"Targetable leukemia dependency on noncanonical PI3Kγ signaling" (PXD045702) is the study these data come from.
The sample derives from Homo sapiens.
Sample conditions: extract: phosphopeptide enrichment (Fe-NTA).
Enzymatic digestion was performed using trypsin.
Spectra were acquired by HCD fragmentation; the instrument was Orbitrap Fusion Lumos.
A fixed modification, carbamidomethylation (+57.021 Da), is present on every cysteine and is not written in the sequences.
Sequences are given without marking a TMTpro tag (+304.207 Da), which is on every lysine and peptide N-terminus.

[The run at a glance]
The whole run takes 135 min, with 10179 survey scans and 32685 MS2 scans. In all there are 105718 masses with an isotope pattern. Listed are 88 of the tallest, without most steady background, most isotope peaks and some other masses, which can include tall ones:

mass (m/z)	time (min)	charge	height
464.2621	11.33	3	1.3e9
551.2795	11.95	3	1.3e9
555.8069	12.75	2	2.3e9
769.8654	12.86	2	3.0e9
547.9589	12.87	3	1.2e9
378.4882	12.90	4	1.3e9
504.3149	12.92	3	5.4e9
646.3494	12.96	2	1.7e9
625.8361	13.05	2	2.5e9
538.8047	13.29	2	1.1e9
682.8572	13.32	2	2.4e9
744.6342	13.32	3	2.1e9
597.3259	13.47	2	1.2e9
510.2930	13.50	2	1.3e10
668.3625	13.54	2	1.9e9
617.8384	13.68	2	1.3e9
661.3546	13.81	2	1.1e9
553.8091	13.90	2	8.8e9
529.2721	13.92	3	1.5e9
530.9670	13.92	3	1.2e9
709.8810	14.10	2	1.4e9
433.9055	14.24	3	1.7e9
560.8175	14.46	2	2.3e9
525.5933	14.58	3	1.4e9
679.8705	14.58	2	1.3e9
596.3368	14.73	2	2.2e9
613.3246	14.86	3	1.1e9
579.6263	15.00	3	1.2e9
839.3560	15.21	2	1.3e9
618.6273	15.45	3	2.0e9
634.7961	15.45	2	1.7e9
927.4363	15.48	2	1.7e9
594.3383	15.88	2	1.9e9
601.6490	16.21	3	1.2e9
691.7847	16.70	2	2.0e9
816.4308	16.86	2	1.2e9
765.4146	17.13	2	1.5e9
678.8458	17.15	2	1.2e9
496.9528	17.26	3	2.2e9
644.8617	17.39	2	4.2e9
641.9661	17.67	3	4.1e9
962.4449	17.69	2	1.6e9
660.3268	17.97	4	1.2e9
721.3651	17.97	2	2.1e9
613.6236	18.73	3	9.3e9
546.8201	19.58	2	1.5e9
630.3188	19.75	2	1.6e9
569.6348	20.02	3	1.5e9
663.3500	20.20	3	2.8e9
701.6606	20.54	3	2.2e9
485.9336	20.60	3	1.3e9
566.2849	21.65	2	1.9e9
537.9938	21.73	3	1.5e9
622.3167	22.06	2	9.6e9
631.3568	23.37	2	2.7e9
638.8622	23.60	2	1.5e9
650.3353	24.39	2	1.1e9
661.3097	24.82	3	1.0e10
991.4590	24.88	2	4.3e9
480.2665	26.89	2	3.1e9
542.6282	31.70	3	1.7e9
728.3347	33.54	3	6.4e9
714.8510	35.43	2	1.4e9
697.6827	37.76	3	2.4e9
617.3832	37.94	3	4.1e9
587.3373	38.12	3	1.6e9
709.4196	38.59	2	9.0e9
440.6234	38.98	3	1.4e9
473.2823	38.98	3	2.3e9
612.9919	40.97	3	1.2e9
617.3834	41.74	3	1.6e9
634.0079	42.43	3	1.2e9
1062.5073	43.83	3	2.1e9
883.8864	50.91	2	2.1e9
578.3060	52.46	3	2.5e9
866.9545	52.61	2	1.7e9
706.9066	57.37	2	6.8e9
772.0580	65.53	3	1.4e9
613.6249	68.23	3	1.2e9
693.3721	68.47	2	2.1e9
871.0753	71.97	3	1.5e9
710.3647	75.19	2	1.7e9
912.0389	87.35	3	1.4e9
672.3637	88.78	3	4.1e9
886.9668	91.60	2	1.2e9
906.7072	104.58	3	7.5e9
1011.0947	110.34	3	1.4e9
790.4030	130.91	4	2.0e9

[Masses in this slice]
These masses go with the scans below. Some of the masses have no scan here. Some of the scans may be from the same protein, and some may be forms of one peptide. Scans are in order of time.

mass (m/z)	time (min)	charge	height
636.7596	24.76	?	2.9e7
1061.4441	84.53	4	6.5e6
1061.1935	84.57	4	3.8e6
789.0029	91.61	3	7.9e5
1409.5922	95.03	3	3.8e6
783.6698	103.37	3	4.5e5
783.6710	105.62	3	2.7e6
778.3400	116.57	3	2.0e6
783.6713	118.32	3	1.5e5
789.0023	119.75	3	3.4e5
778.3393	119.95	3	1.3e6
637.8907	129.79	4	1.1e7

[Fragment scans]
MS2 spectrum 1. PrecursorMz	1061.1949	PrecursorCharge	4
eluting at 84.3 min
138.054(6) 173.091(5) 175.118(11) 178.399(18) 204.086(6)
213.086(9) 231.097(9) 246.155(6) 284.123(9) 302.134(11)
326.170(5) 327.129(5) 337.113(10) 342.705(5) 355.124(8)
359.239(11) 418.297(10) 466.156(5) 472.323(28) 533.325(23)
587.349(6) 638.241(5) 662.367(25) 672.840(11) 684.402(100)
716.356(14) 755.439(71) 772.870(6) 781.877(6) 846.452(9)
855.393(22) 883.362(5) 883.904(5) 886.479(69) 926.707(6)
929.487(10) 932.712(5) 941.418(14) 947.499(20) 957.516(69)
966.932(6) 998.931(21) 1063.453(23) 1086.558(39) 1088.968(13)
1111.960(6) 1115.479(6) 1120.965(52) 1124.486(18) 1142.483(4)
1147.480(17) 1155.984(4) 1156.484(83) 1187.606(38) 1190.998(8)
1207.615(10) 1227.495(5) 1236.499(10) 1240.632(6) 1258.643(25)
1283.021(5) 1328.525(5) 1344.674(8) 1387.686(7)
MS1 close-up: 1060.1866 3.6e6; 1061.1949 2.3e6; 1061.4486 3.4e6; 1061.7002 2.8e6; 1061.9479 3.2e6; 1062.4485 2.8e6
Interpretation: IDEPSTPYHSMM(ox)GDDEDACS(ph)DTEATEAMAPDILAR, 0.65; IDEPSTPYHSMM(ox)GDDEDACSDT(ph)EATEAMAPDILAR, 0.20; IDEPSTPYHSM(ox)MGDDEDACS(ph)DTEATEAMAPDILAR, 0.10
Same sequence; the site is what is uncertain.
Protein: Protein phosphatase inhibitor 2 (PPP1R2, P41236)
Fragment annotation (best match):
138.054(6)(unassigned) 173.091(5)(internal-AT) 175.118(11)(y(1)) 178.399(18)(unassigned) 204.086(6)(unassigned)
213.086(9)(internal-PD) 231.097(9)(internal-TE) 246.155(6)(y(2)) 284.123(9)(internal-APD) 302.134(11)(internal-TEA)
326.170(5)(internal-PDI) 327.129(5)(unassigned) 337.113(10)(unassigned) 342.705(5)(y(6)(2+)) 355.124(8)(unassigned)
359.239(11)(y(3)) 418.297(10)(b(1)) 466.156(5)(unassigned) 472.323(28)(y(4)) 533.325(23)(b(2))
587.349(6)(y(5)) 638.241(5)(unassigned) 662.367(25)(b(3)) 672.840(11)(b(9)(2+)) 684.402(100)(y(6))
716.356(14)(b(10)(2+)) 755.439(71)(y(7)) 772.870(6)(b(11)-H2O(2+)) 781.877(6)(b(11)(2+)) 846.452(9)(b(5))
855.393(22)(b(12)(2+)) 883.362(5)(unassigned) 883.904(5)(b(13)(2+)) 886.479(69)(y(8)) 926.707(6)(unassigned)
929.487(10)(b(6)-H2O) 932.712(5)(unassigned) 941.418(14)(b(14)(2+)) 947.499(20)(b(6)) 957.516(69)(y(9))
966.932(6)(unassigned) 998.931(21)(b(15)(2+)) 1063.453(23)(b(16)(2+)) 1086.558(39)(y(10)) 1088.968(13)(unassigned)
1111.960(6)(b(17)-H2O(2+)) 1115.479(6)(unassigned) 1120.965(52)(b(17)(2+)) 1124.486(18)(unassigned) 1142.483(4)(unassigned)
1147.480(17)(b(18)-H2O(2+)) 1155.984(4)(unassigned) 1156.484(83)(b(18)(2+)) 1187.606(38)(y(11)) 1190.998(8)(unassigned)
1207.615(10)(b(8)) 1227.495(5)(b(19)-H2O(2+)) 1236.499(10)(b(19)(2+)) 1240.632(6)(y(12)-H2O) 1258.643(25)(y(12))
1283.021(5)(unassigned) 1328.525(5)(b(21)-H3PO4(2+)) 1344.674(8)(b(9)) 1387.686(7)(y(13))

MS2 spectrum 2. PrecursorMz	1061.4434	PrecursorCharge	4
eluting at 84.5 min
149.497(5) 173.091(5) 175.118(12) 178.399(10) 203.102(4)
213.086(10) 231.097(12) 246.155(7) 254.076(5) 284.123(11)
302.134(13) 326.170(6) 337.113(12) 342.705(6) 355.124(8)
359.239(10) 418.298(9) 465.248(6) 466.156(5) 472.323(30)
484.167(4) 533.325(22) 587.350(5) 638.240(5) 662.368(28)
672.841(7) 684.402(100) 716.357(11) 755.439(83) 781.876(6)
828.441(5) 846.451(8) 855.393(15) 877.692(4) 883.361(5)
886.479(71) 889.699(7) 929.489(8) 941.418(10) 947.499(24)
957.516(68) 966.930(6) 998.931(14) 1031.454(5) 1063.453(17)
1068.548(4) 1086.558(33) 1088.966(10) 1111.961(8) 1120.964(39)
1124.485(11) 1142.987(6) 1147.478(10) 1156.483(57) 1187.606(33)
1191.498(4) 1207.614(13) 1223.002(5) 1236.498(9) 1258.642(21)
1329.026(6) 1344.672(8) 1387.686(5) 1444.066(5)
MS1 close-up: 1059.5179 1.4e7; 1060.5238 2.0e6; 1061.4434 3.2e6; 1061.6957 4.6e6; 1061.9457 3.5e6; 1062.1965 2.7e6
Interpretation: IDEPSTPYHSMM(ox)GDDEDACS(ph)DTEATEAMAPDILAR isolated at M+1, 0.50; IDEPSTPYHSMM(ox)GDDEDACSDT(ph)EATEAMAPDILAR isolated at M+1, 0.40; IDEPSTPYHSM(ox)MGDDEDACS(ph)DTEATEAMAPDILAR isolated at M+1, 0.05
Same sequence; the site is what is uncertain.
Protein: Protein phosphatase inhibitor 2 (PPP1R2, P41236)
Fragment annotation (best match):
149.497(5)(unassigned) 173.091(5)(internal-AT) 175.118(12)(y(1)) 178.399(10)(unassigned) 203.102(4)(internal-TE-CO)
213.086(10)(internal-PD) 231.097(12)(internal-TE) 246.155(7)(y(2)) 254.076(5)(unassigned) 284.123(11)(internal-APD)
302.134(13)(internal-TEA) 326.170(6)(internal-PDI) 337.113(12)(unassigned) 342.705(6)(y(6)(2+)) 355.124(8)(unassigned)
359.239(10)(y(3)) 418.298(9)(b(1)) 465.248(6)(unassigned) 466.156(5)(unassigned) 472.323(30)(y(4))
484.167(4)(unassigned) 533.325(22)(b(2)) 587.350(5)(y(5)) 638.240(5)(unassigned) 662.368(28)(b(3))
672.841(7)(b(9)(2+)) 684.402(100)(y(6)) 716.357(11)(b(10)(2+)) 755.439(83)(y(7)) 781.876(6)(b(11)(2+))
828.441(5)(b(5)-H2O) 846.451(8)(b(5)) 855.393(15)(b(12)(2+)) 877.692(4)(unassigned) 883.361(5)(unassigned)
886.479(71)(y(8)) 889.699(7)(unassigned) 929.489(8)(b(6)-H2O) 941.418(10)(b(14)(2+)) 947.499(24)(b(6))
957.516(68)(y(9)) 966.930(6)(unassigned) 998.931(14)(b(15)(2+)) 1031.454(5)(unassigned) 1063.453(17)(b(16)(2+))
1068.548(4)(y(10)-H2O) 1086.558(33)(y(10)) 1088.966(10)(unassigned) 1111.961(8)(b(17)-H2O(2+)) 1120.964(39)(b(17)(2+))
1124.485(11)(unassigned) 1142.987(6)(unassigned) 1147.478(10)(b(18)-H2O(2+)) 1156.483(57)(b(18)(2+)) 1187.606(33)(y(11))
1191.498(4)(unassigned) 1207.614(13)(b(8)) 1223.002(5)(unassigned) 1236.498(9)(b(19)(2+)) 1258.642(21)(y(12))
1329.026(6)(unassigned) 1344.672(8)(b(9)) 1387.686(5)(y(13)) 1444.066(5)(unassigned)

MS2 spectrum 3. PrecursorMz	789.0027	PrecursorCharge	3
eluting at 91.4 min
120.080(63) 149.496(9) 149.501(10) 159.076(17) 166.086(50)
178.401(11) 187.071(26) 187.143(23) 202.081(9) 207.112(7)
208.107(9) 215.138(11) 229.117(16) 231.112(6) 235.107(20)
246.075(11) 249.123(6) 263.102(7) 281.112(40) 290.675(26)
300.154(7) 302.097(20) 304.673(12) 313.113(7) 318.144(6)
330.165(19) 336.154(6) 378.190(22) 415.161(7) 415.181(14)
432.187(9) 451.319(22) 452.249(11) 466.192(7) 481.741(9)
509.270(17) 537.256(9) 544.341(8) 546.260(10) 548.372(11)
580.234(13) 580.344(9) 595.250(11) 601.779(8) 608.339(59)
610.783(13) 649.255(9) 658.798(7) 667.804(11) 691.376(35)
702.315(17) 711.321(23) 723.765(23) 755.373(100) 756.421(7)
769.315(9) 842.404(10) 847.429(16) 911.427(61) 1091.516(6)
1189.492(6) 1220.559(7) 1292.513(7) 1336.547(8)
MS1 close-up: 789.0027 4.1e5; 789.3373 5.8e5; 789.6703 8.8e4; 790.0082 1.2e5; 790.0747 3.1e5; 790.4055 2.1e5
Interpretation: M(ox)GVM(ox)SS(ph)PTENSFTLDADF, 0.98
Protein: Ribonucleoside-diphosphate reductase subunit M2 (RRM2, P31350)
Fragment annotation:
120.080(63)(imm F) 149.496(9)(unassigned) 149.501(10)(unassigned) 159.076(17)(internal-DA-CO) 166.086(50)(y(1))
178.401(11)(unassigned) 187.071(26)(internal-DA) 187.143(23)(internal-TL-CO) 202.081(9)(internal-NS) 207.112(7)(internal-SF-CO)
208.107(9)(unassigned) 215.138(11)(internal-TL) 229.117(16)(internal-LD) 231.112(6)(internal-FT-H2O) 235.107(20)(internal-SF)
246.075(11)(unassigned) 249.123(6)(internal-FT) 263.102(7)(y(2)-H2O) 281.112(40)(y(2)) 290.675(26)(unassigned)
300.154(7)(internal-LDA) 302.097(20)(internal-DAD) 304.673(12)(unassigned) 313.113(7)(unassigned) 318.144(6)(internal-SFT-H2O)
330.165(19)(internal-TLD) 336.154(6)(internal-SFT) 378.190(22)(unassigned) 415.161(7)(unassigned) 415.181(14)(internal-LDAD)
432.187(9)(unassigned) 451.319(22)(unassigned) 452.249(11)(b(1)) 466.192(7)(unassigned) 481.741(9)(unassigned)
509.270(17)(b(2)) 537.256(9)(unassigned) 544.341(8)(b(3)-CH4SO) 546.260(10)(unassigned) 548.372(11)(unassigned)
580.234(13)(unassigned) 580.344(9)(a(3)) 595.250(11)(unassigned) 601.779(8)(unassigned) 608.339(59)(b(3))
610.783(13)(unassigned) 649.255(9)(unassigned) 658.798(7)(unassigned) 667.804(11)(unassigned) 691.376(35)(b(4)-CH4SO)
702.315(17)(unassigned) 711.321(23)(unassigned) 723.765(23)(unassigned) 755.373(100)(b(4)) 756.421(7)(unassigned)
769.315(9)(unassigned) 842.404(10)(b(5)) 847.429(16)(unassigned) 911.427(61)(b(6)-H3PO4) 1091.516(6)(unassigned)
1189.492(6)(b(8)-H2O) 1220.559(7)(unassigned) 1292.513(7)(unassigned) 1336.547(8)(b(9))

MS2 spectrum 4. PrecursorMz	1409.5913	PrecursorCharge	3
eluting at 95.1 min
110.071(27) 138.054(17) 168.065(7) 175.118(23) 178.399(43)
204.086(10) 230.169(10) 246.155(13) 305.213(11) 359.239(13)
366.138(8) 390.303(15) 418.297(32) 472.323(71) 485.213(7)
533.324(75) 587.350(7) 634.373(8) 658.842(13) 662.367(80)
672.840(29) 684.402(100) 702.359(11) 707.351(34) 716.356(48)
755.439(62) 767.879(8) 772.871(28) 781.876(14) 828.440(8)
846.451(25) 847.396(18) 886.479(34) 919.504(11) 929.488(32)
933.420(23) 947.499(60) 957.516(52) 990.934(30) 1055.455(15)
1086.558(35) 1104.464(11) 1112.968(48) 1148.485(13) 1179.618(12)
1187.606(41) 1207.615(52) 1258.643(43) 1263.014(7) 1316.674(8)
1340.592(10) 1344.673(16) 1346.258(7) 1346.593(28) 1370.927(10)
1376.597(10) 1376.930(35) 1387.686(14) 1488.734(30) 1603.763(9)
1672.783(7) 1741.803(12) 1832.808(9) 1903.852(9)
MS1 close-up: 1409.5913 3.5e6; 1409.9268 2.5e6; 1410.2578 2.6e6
Interpretation: IDEPSTPYHSMMGDDEDACS(ph)DTEATEAMAPDILAR isolated at M+1, 0.99
Protein: Protein phosphatase inhibitor 2 (PPP1R2, P41236)
Fragment annotation:
110.071(27)(imm H) 138.054(17)(unassigned) 168.065(7)(unassigned) 175.118(23)(y(1)) 178.399(43)(unassigned)
204.086(10)(unassigned) 230.169(10)(unassigned) 246.155(13)(y(2)) 305.213(11)(cleaved tag) 359.239(13)(y(3))
366.138(8)(unassigned) 390.303(15)(a(1)) 418.297(32)(b(1)) 472.323(71)(y(4)) 485.213(7)(internal-PYHS)
533.324(75)(b(2)) 587.350(7)(y(5)) 634.373(8)(a(3)) 658.842(13)(unassigned) 662.367(80)(b(3))
672.840(29)(b(9)(2+)) 684.402(100)(y(6)) 702.359(11)(unassigned) 707.351(34)(b(10)-H2O(2+)) 716.356(48)(b(10)(2+))
755.439(62)(y(7)) 767.879(8)(unassigned) 772.871(28)(b(11)-H2O(2+)) 781.876(14)(b(11)(2+)) 828.440(8)(b(5)-H2O)
846.451(25)(b(5)) 847.396(18)(b(12)(2+)) 886.479(34)(y(8)) 919.504(11)(a(6)) 929.488(32)(b(6)-H2O)
933.420(23)(b(14)(2+)) 947.499(60)(b(6)) 957.516(52)(y(9)) 990.934(30)(b(15)(2+)) 1055.455(15)(b(16)(2+))
1086.558(35)(y(10)) 1104.464(11)(unassigned) 1112.968(48)(b(17)(2+)) 1148.485(13)(b(18)(2+)) 1179.618(12)(a(8))
1187.606(41)(y(11)) 1207.615(52)(b(8)) 1258.643(43)(y(12)) 1263.014(7)(b(20)-H3PO4(2+)) 1316.674(8)(a(9))
1340.592(10)(unassigned) 1344.673(16)(b(9)) 1346.258(7)(unassigned) 1346.593(28)(unassigned) 1370.927(10)(unassigned)
1376.597(10)(precursor-H3PO4(3+)) 1376.930(35)(precursor-H3PO4(3+) 13C) 1387.686(14)(y(13)) 1488.734(30)(y(14)) 1603.763(9)(y(15))
1672.783(7)(y(16)-H3PO4) 1741.803(12)(unassigned) 1832.808(9)(y(17)-H3PO4) 1903.852(9)(y(18)-H3PO4)

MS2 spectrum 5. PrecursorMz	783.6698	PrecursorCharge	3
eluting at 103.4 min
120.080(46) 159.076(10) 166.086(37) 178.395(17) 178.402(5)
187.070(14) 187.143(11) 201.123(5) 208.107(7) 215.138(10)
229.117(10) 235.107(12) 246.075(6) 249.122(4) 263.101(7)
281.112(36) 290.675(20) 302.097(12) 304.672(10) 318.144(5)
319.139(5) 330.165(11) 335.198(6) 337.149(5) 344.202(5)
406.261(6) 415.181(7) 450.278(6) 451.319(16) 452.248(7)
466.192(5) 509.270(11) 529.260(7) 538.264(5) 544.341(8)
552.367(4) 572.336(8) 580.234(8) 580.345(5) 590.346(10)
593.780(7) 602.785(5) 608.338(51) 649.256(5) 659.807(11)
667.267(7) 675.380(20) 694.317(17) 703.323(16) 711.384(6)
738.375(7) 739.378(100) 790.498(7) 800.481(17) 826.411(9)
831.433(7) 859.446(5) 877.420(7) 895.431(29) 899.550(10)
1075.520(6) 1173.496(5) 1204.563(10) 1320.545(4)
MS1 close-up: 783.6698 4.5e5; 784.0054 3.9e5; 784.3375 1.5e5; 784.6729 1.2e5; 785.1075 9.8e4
Compared with scan 3, this peptide measures about 16.00 Da lighter. Recurring here: scan 3's b(1), b(2), b(3), y(1) and y(2). Shifted by that mass: that scan's b(4) to 739.378, b(5) to 826.411, b(9) to 1320.545.
Interpretation: M(ox)GVMSS(ph)PTENSFTLDADF, 0.95
Protein: Ribonucleoside-diphosphate reductase subunit M2 (RRM2, P31350)
Fragment annotation:
120.080(46)(imm F) 159.076(10)(internal-DA-CO) 166.086(37)(y(1)) 178.395(17)(unassigned) 178.402(5)(unassigned)
187.070(14)(internal-DA) 187.143(11)(internal-TL-CO) 201.123(5)(internal-LD-CO) 208.107(7)(unassigned) 215.138(10)(internal-TL)
229.117(10)(internal-LD) 235.107(12)(internal-SF) 246.075(6)(unassigned) 249.122(4)(internal-FT) 263.101(7)(y(2)-H2O)
281.112(36)(y(2)) 290.675(20)(unassigned) 302.097(12)(internal-DAD) 304.672(10)(unassigned) 318.144(5)(unassigned)
319.139(5)(unassigned) 330.165(11)(internal-TLD) 335.198(6)(unassigned) 337.149(5)(unassigned) 344.202(5)(unassigned)
406.261(6)(unassigned) 415.181(7)(internal-LDAD) 450.278(6)(unassigned) 451.319(16)(unassigned) 452.248(7)(b(1))
466.192(5)(unassigned) 509.270(11)(b(2)) 529.260(7)(unassigned) 538.264(5)(unassigned) 544.341(8)(b(3)-CH4SO)
552.367(4)(unassigned) 572.336(8)(unassigned) 580.234(8)(unassigned) 580.345(5)(a(3)) 590.346(10)(unassigned)
593.780(7)(unassigned) 602.785(5)(unassigned) 608.338(51)(b(3)) 649.256(5)(unassigned) 659.807(11)(unassigned)
667.267(7)(unassigned) 675.380(20)(b(4)-CH4SO) 694.317(17)(unassigned) 703.323(16)(unassigned) 711.384(6)(a(4))
738.375(7)(unassigned) 739.378(100)(b(4)) 790.498(7)(unassigned) 800.481(17)(unassigned) 826.411(9)(b(5))
831.433(7)(unassigned) 859.446(5)(unassigned) 877.420(7)(unassigned) 895.431(29)(b(6)-H3PO4) 899.550(10)(unassigned)
1075.520(6)(unassigned) 1173.496(5)(b(8)-H2O) 1204.563(10)(unassigned) 1320.545(4)(b(9))

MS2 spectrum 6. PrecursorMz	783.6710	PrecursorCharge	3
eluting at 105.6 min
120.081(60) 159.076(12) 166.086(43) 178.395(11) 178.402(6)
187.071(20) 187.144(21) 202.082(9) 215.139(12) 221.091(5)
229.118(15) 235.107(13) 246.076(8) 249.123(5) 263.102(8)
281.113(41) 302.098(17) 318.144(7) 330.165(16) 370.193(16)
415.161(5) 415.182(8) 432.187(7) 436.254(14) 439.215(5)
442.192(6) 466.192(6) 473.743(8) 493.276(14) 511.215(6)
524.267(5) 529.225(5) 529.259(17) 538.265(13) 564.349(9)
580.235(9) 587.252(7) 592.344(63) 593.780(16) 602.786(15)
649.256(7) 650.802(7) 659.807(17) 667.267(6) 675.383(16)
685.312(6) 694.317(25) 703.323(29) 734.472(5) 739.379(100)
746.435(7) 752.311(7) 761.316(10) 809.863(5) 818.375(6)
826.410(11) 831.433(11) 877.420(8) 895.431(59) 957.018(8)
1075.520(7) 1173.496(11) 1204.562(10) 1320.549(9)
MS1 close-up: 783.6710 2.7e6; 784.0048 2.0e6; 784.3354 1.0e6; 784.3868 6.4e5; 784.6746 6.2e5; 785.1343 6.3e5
Same precursor as scan 5, but 2 min later. A modification may sit on another residue here, which would move the fragments between the two sites. Shared peaks include that scan's b(4), b(5), b(9), y(1) and y(2).
Interpretation: MGVM(ox)SS(ph)PTENSFTLDADF, 0.98
Protein: Ribonucleoside-diphosphate reductase subunit M2 (RRM2, P31350)
Fragment annotation:
120.081(60)(imm F) 159.076(12)(internal-DA-CO) 166.086(43)(y(1)) 178.395(11)(unassigned) 178.402(6)(unassigned)
187.071(20)(internal-DA) 187.144(21)(internal-TL-CO) 202.082(9)(internal-NS) 215.139(12)(internal-TL) 221.091(5)(unassigned)
229.118(15)(internal-LD) 235.107(13)(internal-SF) 246.076(8)(unassigned) 249.123(5)(internal-FT) 263.102(8)(y(2)-H2O)
281.113(41)(y(2)) 302.098(17)(internal-DAD) 318.144(7)(unassigned) 330.165(16)(internal-TLD) 370.193(16)(unassigned)
415.161(5)(unassigned) 415.182(8)(internal-LDAD) 432.187(7)(unassigned) 436.254(14)(b(1)) 439.215(5)(unassigned)
442.192(6)(internal-PTEN) 466.192(6)(unassigned) 473.743(8)(unassigned) 493.276(14)(b(2)) 511.215(6)(unassigned)
524.267(5)(unassigned) 529.225(5)(internal-PTENS) 529.259(17)(unassigned) 538.265(13)(unassigned) 564.349(9)(a(3))
580.235(9)(unassigned) 587.252(7)(unassigned) 592.344(63)(b(3)) 593.780(16)(unassigned) 602.786(15)(unassigned)
649.256(7)(unassigned) 650.802(7)(unassigned) 659.807(17)(unassigned) 667.267(6)(unassigned) 675.383(16)(b(4)-CH4SO)
685.312(6)(unassigned) 694.317(25)(unassigned) 703.323(29)(unassigned) 734.472(5)(unassigned) 739.379(100)(b(4))
746.435(7)(unassigned) 752.311(7)(unassigned) 761.316(10)(unassigned) 809.863(5)(unassigned) 818.375(6)(unassigned)
826.410(11)(b(5)) 831.433(11)(unassigned) 877.420(8)(unassigned) 895.431(59)(b(6)-H3PO4) 957.018(8)(unassigned)
1075.520(7)(unassigned) 1173.496(11)(b(8)-H2O) 1204.562(10)(unassigned) 1320.549(9)(b(9))

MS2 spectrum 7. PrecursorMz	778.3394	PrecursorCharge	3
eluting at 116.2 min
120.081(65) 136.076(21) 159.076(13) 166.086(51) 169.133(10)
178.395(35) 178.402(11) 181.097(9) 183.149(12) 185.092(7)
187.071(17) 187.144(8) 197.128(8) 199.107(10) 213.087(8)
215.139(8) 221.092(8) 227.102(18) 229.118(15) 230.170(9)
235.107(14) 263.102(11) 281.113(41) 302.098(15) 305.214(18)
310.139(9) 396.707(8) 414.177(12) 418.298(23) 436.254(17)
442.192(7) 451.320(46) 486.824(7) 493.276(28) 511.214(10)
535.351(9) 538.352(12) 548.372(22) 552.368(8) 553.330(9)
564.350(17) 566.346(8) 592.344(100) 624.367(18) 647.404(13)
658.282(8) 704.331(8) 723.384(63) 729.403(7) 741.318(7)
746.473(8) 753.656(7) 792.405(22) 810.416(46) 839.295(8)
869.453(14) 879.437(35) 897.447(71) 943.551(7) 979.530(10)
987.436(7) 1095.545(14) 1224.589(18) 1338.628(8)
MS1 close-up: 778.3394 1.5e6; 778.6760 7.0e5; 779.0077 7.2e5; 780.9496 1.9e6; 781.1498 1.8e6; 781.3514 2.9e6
Against scan 5, this peptide measures about 15.99 Da lighter. The peaks in common include scan 5's y(1) and y(2). Shifted by that mass: scan 5's b(1) to 436.254, b(2) to 493.276, b(3) to 592.344, b(4) to 723.384, b(5) to 810.416.
Interpretation: MGVMSSPTENS(ph)FTLDADF, 0.85; MGVMSSPTENSFT(ph)LDADF, 0.15
Same sequence; the site is what is uncertain.
Protein: Ribonucleoside-diphosphate reductase subunit M2 (RRM2, P31350)
Fragment annotation (best match):
120.081(65)(imm F) 136.076(21)(unassigned) 159.076(13)(internal-DA-CO) 166.086(51)(y(1)) 169.133(10)(unassigned)
178.395(35)(unassigned) 178.402(11)(unassigned) 181.097(9)(internal-PT-H2O) 183.149(12)(unassigned) 185.092(7)(internal-SP)
187.071(17)(internal-DA) 187.144(8)(internal-TL-CO) 197.128(8)(internal-TL-H2O) 199.107(10)(internal-PT) 213.087(8)(unassigned)
215.139(8)(internal-TL) 221.092(8)(unassigned) 227.102(18)(unassigned) 229.118(15)(internal-LD) 230.170(9)(unassigned)
235.107(14)(unassigned) 263.102(11)(y(2)-H2O) 281.113(41)(y(2)) 302.098(15)(internal-DAD) 305.214(18)(cleaved tag)
310.139(9)(unassigned) 396.707(8)(unassigned) 414.177(12)(unassigned) 418.298(23)(unassigned) 436.254(17)(b(1))
442.192(7)(internal-PTEN) 451.320(46)(unassigned) 486.824(7)(unassigned) 493.276(28)(b(2)) 511.214(10)(unassigned)
535.351(9)(unassigned) 538.352(12)(unassigned) 548.372(22)(unassigned) 552.368(8)(unassigned) 553.330(9)(unassigned)
564.350(17)(a(3)) 566.346(8)(unassigned) 592.344(100)(b(3)) 624.367(18)(unassigned) 647.404(13)(unassigned)
658.282(8)(unassigned) 704.331(8)(unassigned) 723.384(63)(b(4)) 729.403(7)(unassigned) 741.318(7)(unassigned)
746.473(8)(unassigned) 753.656(7)(unassigned) 792.405(22)(b(5)-H2O) 810.416(46)(b(5)) 839.295(8)(unassigned)
869.453(14)(a(6)) 879.437(35)(b(6)-H2O) 897.447(71)(b(6)) 943.551(7)(unassigned) 979.530(10)(unassigned)
987.436(7)(unassigned) 1095.545(14)(b(8)) 1224.589(18)(b(9)) 1338.628(8)(b(10))

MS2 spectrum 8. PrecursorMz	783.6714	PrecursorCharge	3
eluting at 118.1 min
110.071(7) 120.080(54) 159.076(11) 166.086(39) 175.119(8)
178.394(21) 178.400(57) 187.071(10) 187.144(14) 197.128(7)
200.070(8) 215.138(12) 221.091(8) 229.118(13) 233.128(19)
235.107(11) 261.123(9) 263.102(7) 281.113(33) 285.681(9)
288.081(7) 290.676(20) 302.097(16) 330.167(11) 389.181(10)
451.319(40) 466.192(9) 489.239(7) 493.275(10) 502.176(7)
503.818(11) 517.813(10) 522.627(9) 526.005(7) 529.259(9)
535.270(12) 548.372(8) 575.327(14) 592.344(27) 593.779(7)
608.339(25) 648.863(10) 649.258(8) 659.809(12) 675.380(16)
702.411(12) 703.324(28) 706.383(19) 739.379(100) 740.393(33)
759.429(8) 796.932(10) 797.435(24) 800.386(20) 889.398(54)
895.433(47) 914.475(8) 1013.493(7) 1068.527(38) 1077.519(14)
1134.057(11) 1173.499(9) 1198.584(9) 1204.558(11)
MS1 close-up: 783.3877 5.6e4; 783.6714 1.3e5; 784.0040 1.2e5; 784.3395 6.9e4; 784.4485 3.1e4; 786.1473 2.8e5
Same precursor as scan 6, but 12 min later. Recurring here: that scan's b(2), b(3), b(4), y(1) and y(2).
Interpretation: MGVM(ox)SS(ph)PTENSFTLDADF, 0.70; MGVM(ox)S(ph)SPTENSFTLDADF, 0.15
Same sequence; the site is what is uncertain.
Protein: Ribonucleoside-diphosphate reductase subunit M2 (RRM2, P31350)
Fragment annotation (best match):
110.071(7)(unassigned) 120.080(54)(imm F) 159.076(11)(unassigned) 166.086(39)(y(1)) 175.119(8)(unassigned)
178.394(21)(unassigned) 178.400(57)(unassigned) 187.071(10)(unassigned) 187.144(14)(unassigned) 197.128(7)(unassigned)
200.070(8)(unassigned) 215.138(12)(unassigned) 221.091(8)(unassigned) 229.118(13)(unassigned) 233.128(19)(unassigned)
235.107(11)(unassigned) 261.123(9)(unassigned) 263.102(7)(y(2)-H2O) 281.113(33)(y(2)) 285.681(9)(unassigned)
288.081(7)(unassigned) 290.676(20)(unassigned) 302.097(16)(internal-DAD) 330.167(11)(internal-TLD) 389.181(10)(unassigned)
451.319(40)(unassigned) 466.192(9)(unassigned) 489.239(7)(unassigned) 493.275(10)(b(2)) 502.176(7)(unassigned)
503.818(11)(unassigned) 517.813(10)(unassigned) 522.627(9)(unassigned) 526.005(7)(unassigned) 529.259(9)(unassigned)
535.270(12)(unassigned) 548.372(8)(unassigned) 575.327(14)(unassigned) 592.344(27)(b(3)) 593.779(7)(unassigned)
608.339(25)(unassigned) 648.863(10)(unassigned) 649.258(8)(unassigned) 659.809(12)(unassigned) 675.380(16)(b(4)-CH4SO)
702.411(12)(unassigned) 703.324(28)(unassigned) 706.383(19)(unassigned) 739.379(100)(b(4)) 740.393(33)(unassigned)
759.429(8)(unassigned) 796.932(10)(unassigned) 797.435(24)(unassigned) 800.386(20)(unassigned) 889.398(54)(unassigned)
895.433(47)(b(6)-H3PO4) 914.475(8)(unassigned) 1013.493(7)(unassigned) 1068.527(38)(unassigned) 1077.519(14)(unassigned)
1134.057(11)(unassigned) 1173.499(9)(b(8)-H2O) 1198.584(9)(unassigned) 1204.558(11)(unassigned)

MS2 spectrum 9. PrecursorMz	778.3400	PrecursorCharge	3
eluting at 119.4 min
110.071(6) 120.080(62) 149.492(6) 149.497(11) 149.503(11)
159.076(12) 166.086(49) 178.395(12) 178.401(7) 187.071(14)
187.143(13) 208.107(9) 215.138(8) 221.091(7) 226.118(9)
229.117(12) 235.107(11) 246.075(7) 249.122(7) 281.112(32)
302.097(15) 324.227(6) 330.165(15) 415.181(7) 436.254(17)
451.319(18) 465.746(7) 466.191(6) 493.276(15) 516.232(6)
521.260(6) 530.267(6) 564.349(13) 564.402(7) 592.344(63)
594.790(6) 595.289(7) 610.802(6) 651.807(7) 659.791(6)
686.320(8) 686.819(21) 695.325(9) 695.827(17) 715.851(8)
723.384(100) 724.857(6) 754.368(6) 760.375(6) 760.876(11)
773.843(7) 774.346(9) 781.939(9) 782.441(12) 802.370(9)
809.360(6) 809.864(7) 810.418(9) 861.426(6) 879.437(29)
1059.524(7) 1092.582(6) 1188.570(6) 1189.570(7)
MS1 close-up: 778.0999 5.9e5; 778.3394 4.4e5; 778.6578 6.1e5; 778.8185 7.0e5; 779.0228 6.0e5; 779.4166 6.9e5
The same precursor as scan 7, but 3 min later. A modification may sit on another residue here, which would move the fragments between the two sites. Shared peaks include scan 7's b(1), b(2), b(3), b(4), b(5), y(1) and y(2).
Interpretation: MGVMSS(ph)PTENSFTLDADF, 0.80; MGVMSSPTENS(ph)FTLDADF, 0.05
Same sequence; the site is what is uncertain.
Protein: Ribonucleoside-diphosphate reductase subunit M2 (RRM2, P31350)
Fragment annotation (best match):
110.071(6)(unassigned) 120.080(62)(imm F) 149.492(6)(unassigned) 149.497(11)(unassigned) 149.503(11)(unassigned)
159.076(12)(internal-DA-CO) 166.086(49)(y(1)) 178.395(12)(unassigned) 178.401(7)(unassigned) 187.071(14)(internal-DA)
187.143(13)(internal-TL-CO) 208.107(9)(unassigned) 215.138(8)(internal-TL) 221.091(7)(unassigned) 226.118(9)(unassigned)
229.117(12)(internal-LD) 235.107(11)(internal-SF) 246.075(7)(unassigned) 249.122(7)(internal-FT) 281.112(32)(y(2))
302.097(15)(internal-DAD) 324.227(6)(unassigned) 330.165(15)(internal-TLD) 415.181(7)(internal-LDAD) 436.254(17)(b(1))
451.319(18)(unassigned) 465.746(7)(unassigned) 466.191(6)(unassigned) 493.276(15)(b(2)) 516.232(6)(unassigned)
521.260(6)(unassigned) 530.267(6)(unassigned) 564.349(13)(a(3)) 564.402(7)(unassigned) 592.344(63)(b(3))
594.790(6)(unassigned) 595.289(7)(unassigned) 610.802(6)(unassigned) 651.807(7)(unassigned) 659.791(6)(unassigned)
686.320(8)(unassigned) 686.819(21)(unassigned) 695.325(9)(unassigned) 695.827(17)(unassigned) 715.851(8)(unassigned)
723.384(100)(b(4)) 724.857(6)(unassigned) 754.368(6)(unassigned) 760.375(6)(unassigned) 760.876(11)(unassigned)
773.843(7)(unassigned) 774.346(9)(unassigned) 781.939(9)(unassigned) 782.441(12)(unassigned) 802.370(9)(unassigned)
809.360(6)(unassigned) 809.864(7)(unassigned) 810.418(9)(b(5)) 861.426(6)(unassigned) 879.437(29)(b(6)-H3PO4)
1059.524(7)(unassigned) 1092.582(6)(unassigned) 1188.570(6)(unassigned) 1189.570(7)(unassigned)

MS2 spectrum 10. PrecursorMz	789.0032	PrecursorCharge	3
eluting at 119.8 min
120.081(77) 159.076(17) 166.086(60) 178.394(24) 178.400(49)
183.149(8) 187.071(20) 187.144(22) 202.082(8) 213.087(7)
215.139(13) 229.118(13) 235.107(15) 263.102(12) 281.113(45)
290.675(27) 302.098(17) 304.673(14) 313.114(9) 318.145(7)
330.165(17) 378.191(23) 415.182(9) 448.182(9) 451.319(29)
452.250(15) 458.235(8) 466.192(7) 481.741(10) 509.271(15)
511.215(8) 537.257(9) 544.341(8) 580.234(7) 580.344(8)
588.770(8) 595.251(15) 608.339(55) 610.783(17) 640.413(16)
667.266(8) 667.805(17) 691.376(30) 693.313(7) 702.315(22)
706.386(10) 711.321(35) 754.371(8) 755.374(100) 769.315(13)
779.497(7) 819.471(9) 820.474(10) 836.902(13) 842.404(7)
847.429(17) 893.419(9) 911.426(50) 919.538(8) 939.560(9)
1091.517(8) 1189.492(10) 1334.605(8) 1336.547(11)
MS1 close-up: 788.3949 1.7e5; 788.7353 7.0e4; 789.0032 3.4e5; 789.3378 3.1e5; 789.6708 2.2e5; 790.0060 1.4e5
Same precursor as scan 3, but 28 min later. Shared peaks include that scan's b(1), b(2), b(3), b(4), b(5), b(9), y(1) and y(2).
Interpretation: M(ox)GVM(ox)SS(ph)PTENSFTLDADF, 0.98
Protein: Ribonucleoside-diphosphate reductase subunit M2 (RRM2, P31350)
Fragment annotation:
120.081(77)(imm F) 159.076(17)(unassigned) 166.086(60)(y(1)) 178.394(24)(unassigned) 178.400(49)(unassigned)
183.149(8)(unassigned) 187.071(20)(unassigned) 187.144(22)(unassigned) 202.082(8)(unassigned) 213.087(7)(unassigned)
215.139(13)(unassigned) 229.118(13)(unassigned) 235.107(15)(unassigned) 263.102(12)(y(2)-H2O) 281.113(45)(y(2))
290.675(27)(unassigned) 302.098(17)(internal-DAD) 304.673(14)(unassigned) 313.114(9)(unassigned) 318.145(7)(unassigned)
330.165(17)(internal-TLD) 378.191(23)(unassigned) 415.182(9)(internal-LDAD) 448.182(9)(unassigned) 451.319(29)(unassigned)
452.250(15)(b(1)) 458.235(8)(unassigned) 466.192(7)(unassigned) 481.741(10)(unassigned) 509.271(15)(b(2))
511.215(8)(unassigned) 537.257(9)(unassigned) 544.341(8)(b(3)-CH4SO) 580.234(7)(unassigned) 580.344(8)(a(3))
588.770(8)(unassigned) 595.251(15)(unassigned) 608.339(55)(b(3)) 610.783(17)(unassigned) 640.413(16)(unassigned)
667.266(8)(unassigned) 667.805(17)(unassigned) 691.376(30)(b(4)-CH4SO) 693.313(7)(unassigned) 702.315(22)(unassigned)
706.386(10)(unassigned) 711.321(35)(unassigned) 754.371(8)(unassigned) 755.374(100)(b(4)) 769.315(13)(unassigned)
779.497(7)(unassigned) 819.471(9)(unassigned) 820.474(10)(unassigned) 836.902(13)(unassigned) 842.404(7)(b(5))
847.429(17)(unassigned) 893.419(9)(unassigned) 911.426(50)(b(6)-H3PO4) 919.538(8)(unassigned) 939.560(9)(unassigned)
1091.517(8)(unassigned) 1189.492(10)(b(8)-H2O) 1334.605(8)(unassigned) 1336.547(11)(b(9))

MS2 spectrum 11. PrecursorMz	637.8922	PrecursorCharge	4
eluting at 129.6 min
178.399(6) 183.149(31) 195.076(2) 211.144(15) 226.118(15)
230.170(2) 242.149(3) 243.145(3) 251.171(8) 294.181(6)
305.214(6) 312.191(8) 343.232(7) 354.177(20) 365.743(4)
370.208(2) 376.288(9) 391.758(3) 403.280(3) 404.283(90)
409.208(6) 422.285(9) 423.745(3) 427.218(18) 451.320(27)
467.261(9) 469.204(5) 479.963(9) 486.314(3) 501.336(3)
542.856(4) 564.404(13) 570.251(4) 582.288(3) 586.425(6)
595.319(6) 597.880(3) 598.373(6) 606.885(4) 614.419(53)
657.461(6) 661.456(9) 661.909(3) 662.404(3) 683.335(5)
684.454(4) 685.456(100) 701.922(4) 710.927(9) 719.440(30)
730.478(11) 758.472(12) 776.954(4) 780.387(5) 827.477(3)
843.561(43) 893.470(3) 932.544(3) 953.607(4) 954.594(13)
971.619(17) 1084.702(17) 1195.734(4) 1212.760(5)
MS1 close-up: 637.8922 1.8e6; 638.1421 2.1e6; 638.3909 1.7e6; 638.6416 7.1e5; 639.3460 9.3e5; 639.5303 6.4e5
Interpretation: VPLAPITDPQQLQLS(-h2o)PLK, 0.90
Protein: Ribonucleoside-diphosphate reductase subunit M2 (RRM2, P31350)
Fragment annotation:
178.399(6)(unassigned) 183.149(31)(internal-PL-CO) 195.076(2)(unassigned) 211.144(15)(internal-PL) 226.118(15)(internal-PQ)
230.170(2)(unassigned) 242.149(3)(internal-QL) 243.145(3)(unassigned) 251.171(8)(unassigned) 294.181(6)(internal-PIT-H2O)
305.214(6)(cleaved tag) 312.191(8)(internal-PIT) 343.232(7)(unassigned) 354.177(20)(internal-PQQ) 365.743(4)(y(4)(2+))
370.208(2)(internal-QQL) 376.288(9)(a(1)) 391.758(3)(unassigned) 403.280(3)(unassigned) 404.283(90)(b(1))
409.208(6)(unassigned) 422.285(9)(y(5)(2+)) 423.745(3)(unassigned) 427.218(18)(internal-PITD) 451.320(27)(y(1))
467.261(9)(internal-PQQL) 469.204(5)(internal-DPQQ) 479.963(9)(unassigned) 486.314(3)(y(6)(2+)) 501.336(3)(b(2))
542.856(4)(y(7)(2+)) 564.404(13)(y(2)) 570.251(4)(unassigned) 582.288(3)(unassigned) 586.425(6)(a(3))
595.319(6)(internal-PQQLQ) 597.880(3)(y(8)-H2O(2+)) 598.373(6)(y(8)-NH3(2+)) 606.885(4)(y(8)(2+)) 614.419(53)(b(3))
657.461(6)(a(4)) 661.456(9)(y(3)) 661.909(3)(y(9)-H2O(2+)) 662.404(3)(y(9)-NH3(2+)) 683.335(5)(unassigned)
684.454(4)(unassigned) 685.456(100)(b(4)) 701.922(4)(unassigned) 710.927(9)(y(10)-NH3(2+)) 719.440(30)(y(10)(2+))
730.478(11)(y(4)) 758.472(12)(unassigned) 776.954(4)(y(11)(2+)) 780.387(5)(unassigned) 827.477(3)(y(12)(2+))
843.561(43)(y(5)) 893.470(3)(unassigned) 932.544(3)(y(14)(2+)) 953.607(4)(y(6)-H2O) 954.594(13)(y(6)-NH3)
971.619(17)(y(6)) 1084.702(17)(y(7)) 1195.734(4)(y(8)-NH3) 1212.760(5)(y(8))

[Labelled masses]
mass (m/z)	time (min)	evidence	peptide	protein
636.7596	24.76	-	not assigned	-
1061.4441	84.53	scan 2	IDEPSTPYHSMM(ox)GDDEDACS(ph)DTEATEAMAPDILAR isolated at M+1 (site uncertain)	PPP1R2
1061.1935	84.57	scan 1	IDEPSTPYHSMM(ox)GDDEDACS(ph)DTEATEAMAPDILAR (site uncertain)	PPP1R2
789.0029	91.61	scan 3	M(ox)GVM(ox)SS(ph)PTENSFTLDADF	RRM2
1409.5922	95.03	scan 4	IDEPSTPYHSMMGDDEDACS(ph)DTEATEAMAPDILAR isolated at M+1	PPP1R2
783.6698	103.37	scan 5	M(ox)GVMSS(ph)PTENSFTLDADF	RRM2
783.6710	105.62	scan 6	MGVM(ox)SS(ph)PTENSFTLDADF	RRM2
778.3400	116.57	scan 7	MGVMSSPTENS(ph)FTLDADF (site uncertain)	RRM2
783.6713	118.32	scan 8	MGVM(ox)SS(ph)PTENSFTLDADF (site uncertain)	RRM2
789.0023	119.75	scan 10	M(ox)GVM(ox)SS(ph)PTENSFTLDADF	RRM2
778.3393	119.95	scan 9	MGVMSS(ph)PTENSFTLDADF (site uncertain)	RRM2
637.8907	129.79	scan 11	VPLAPITDPQQLQLS(-h2o)PLK	RRM2

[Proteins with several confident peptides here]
- Scans 3, 5, 6, 7, 8, 9, 10 and 11: 2 peptides of Ribonucleoside-diphosphate reductase subunit M2 (RRM2, P31350). These scans cover residues 6-23 and 372-389 of its 389 residues.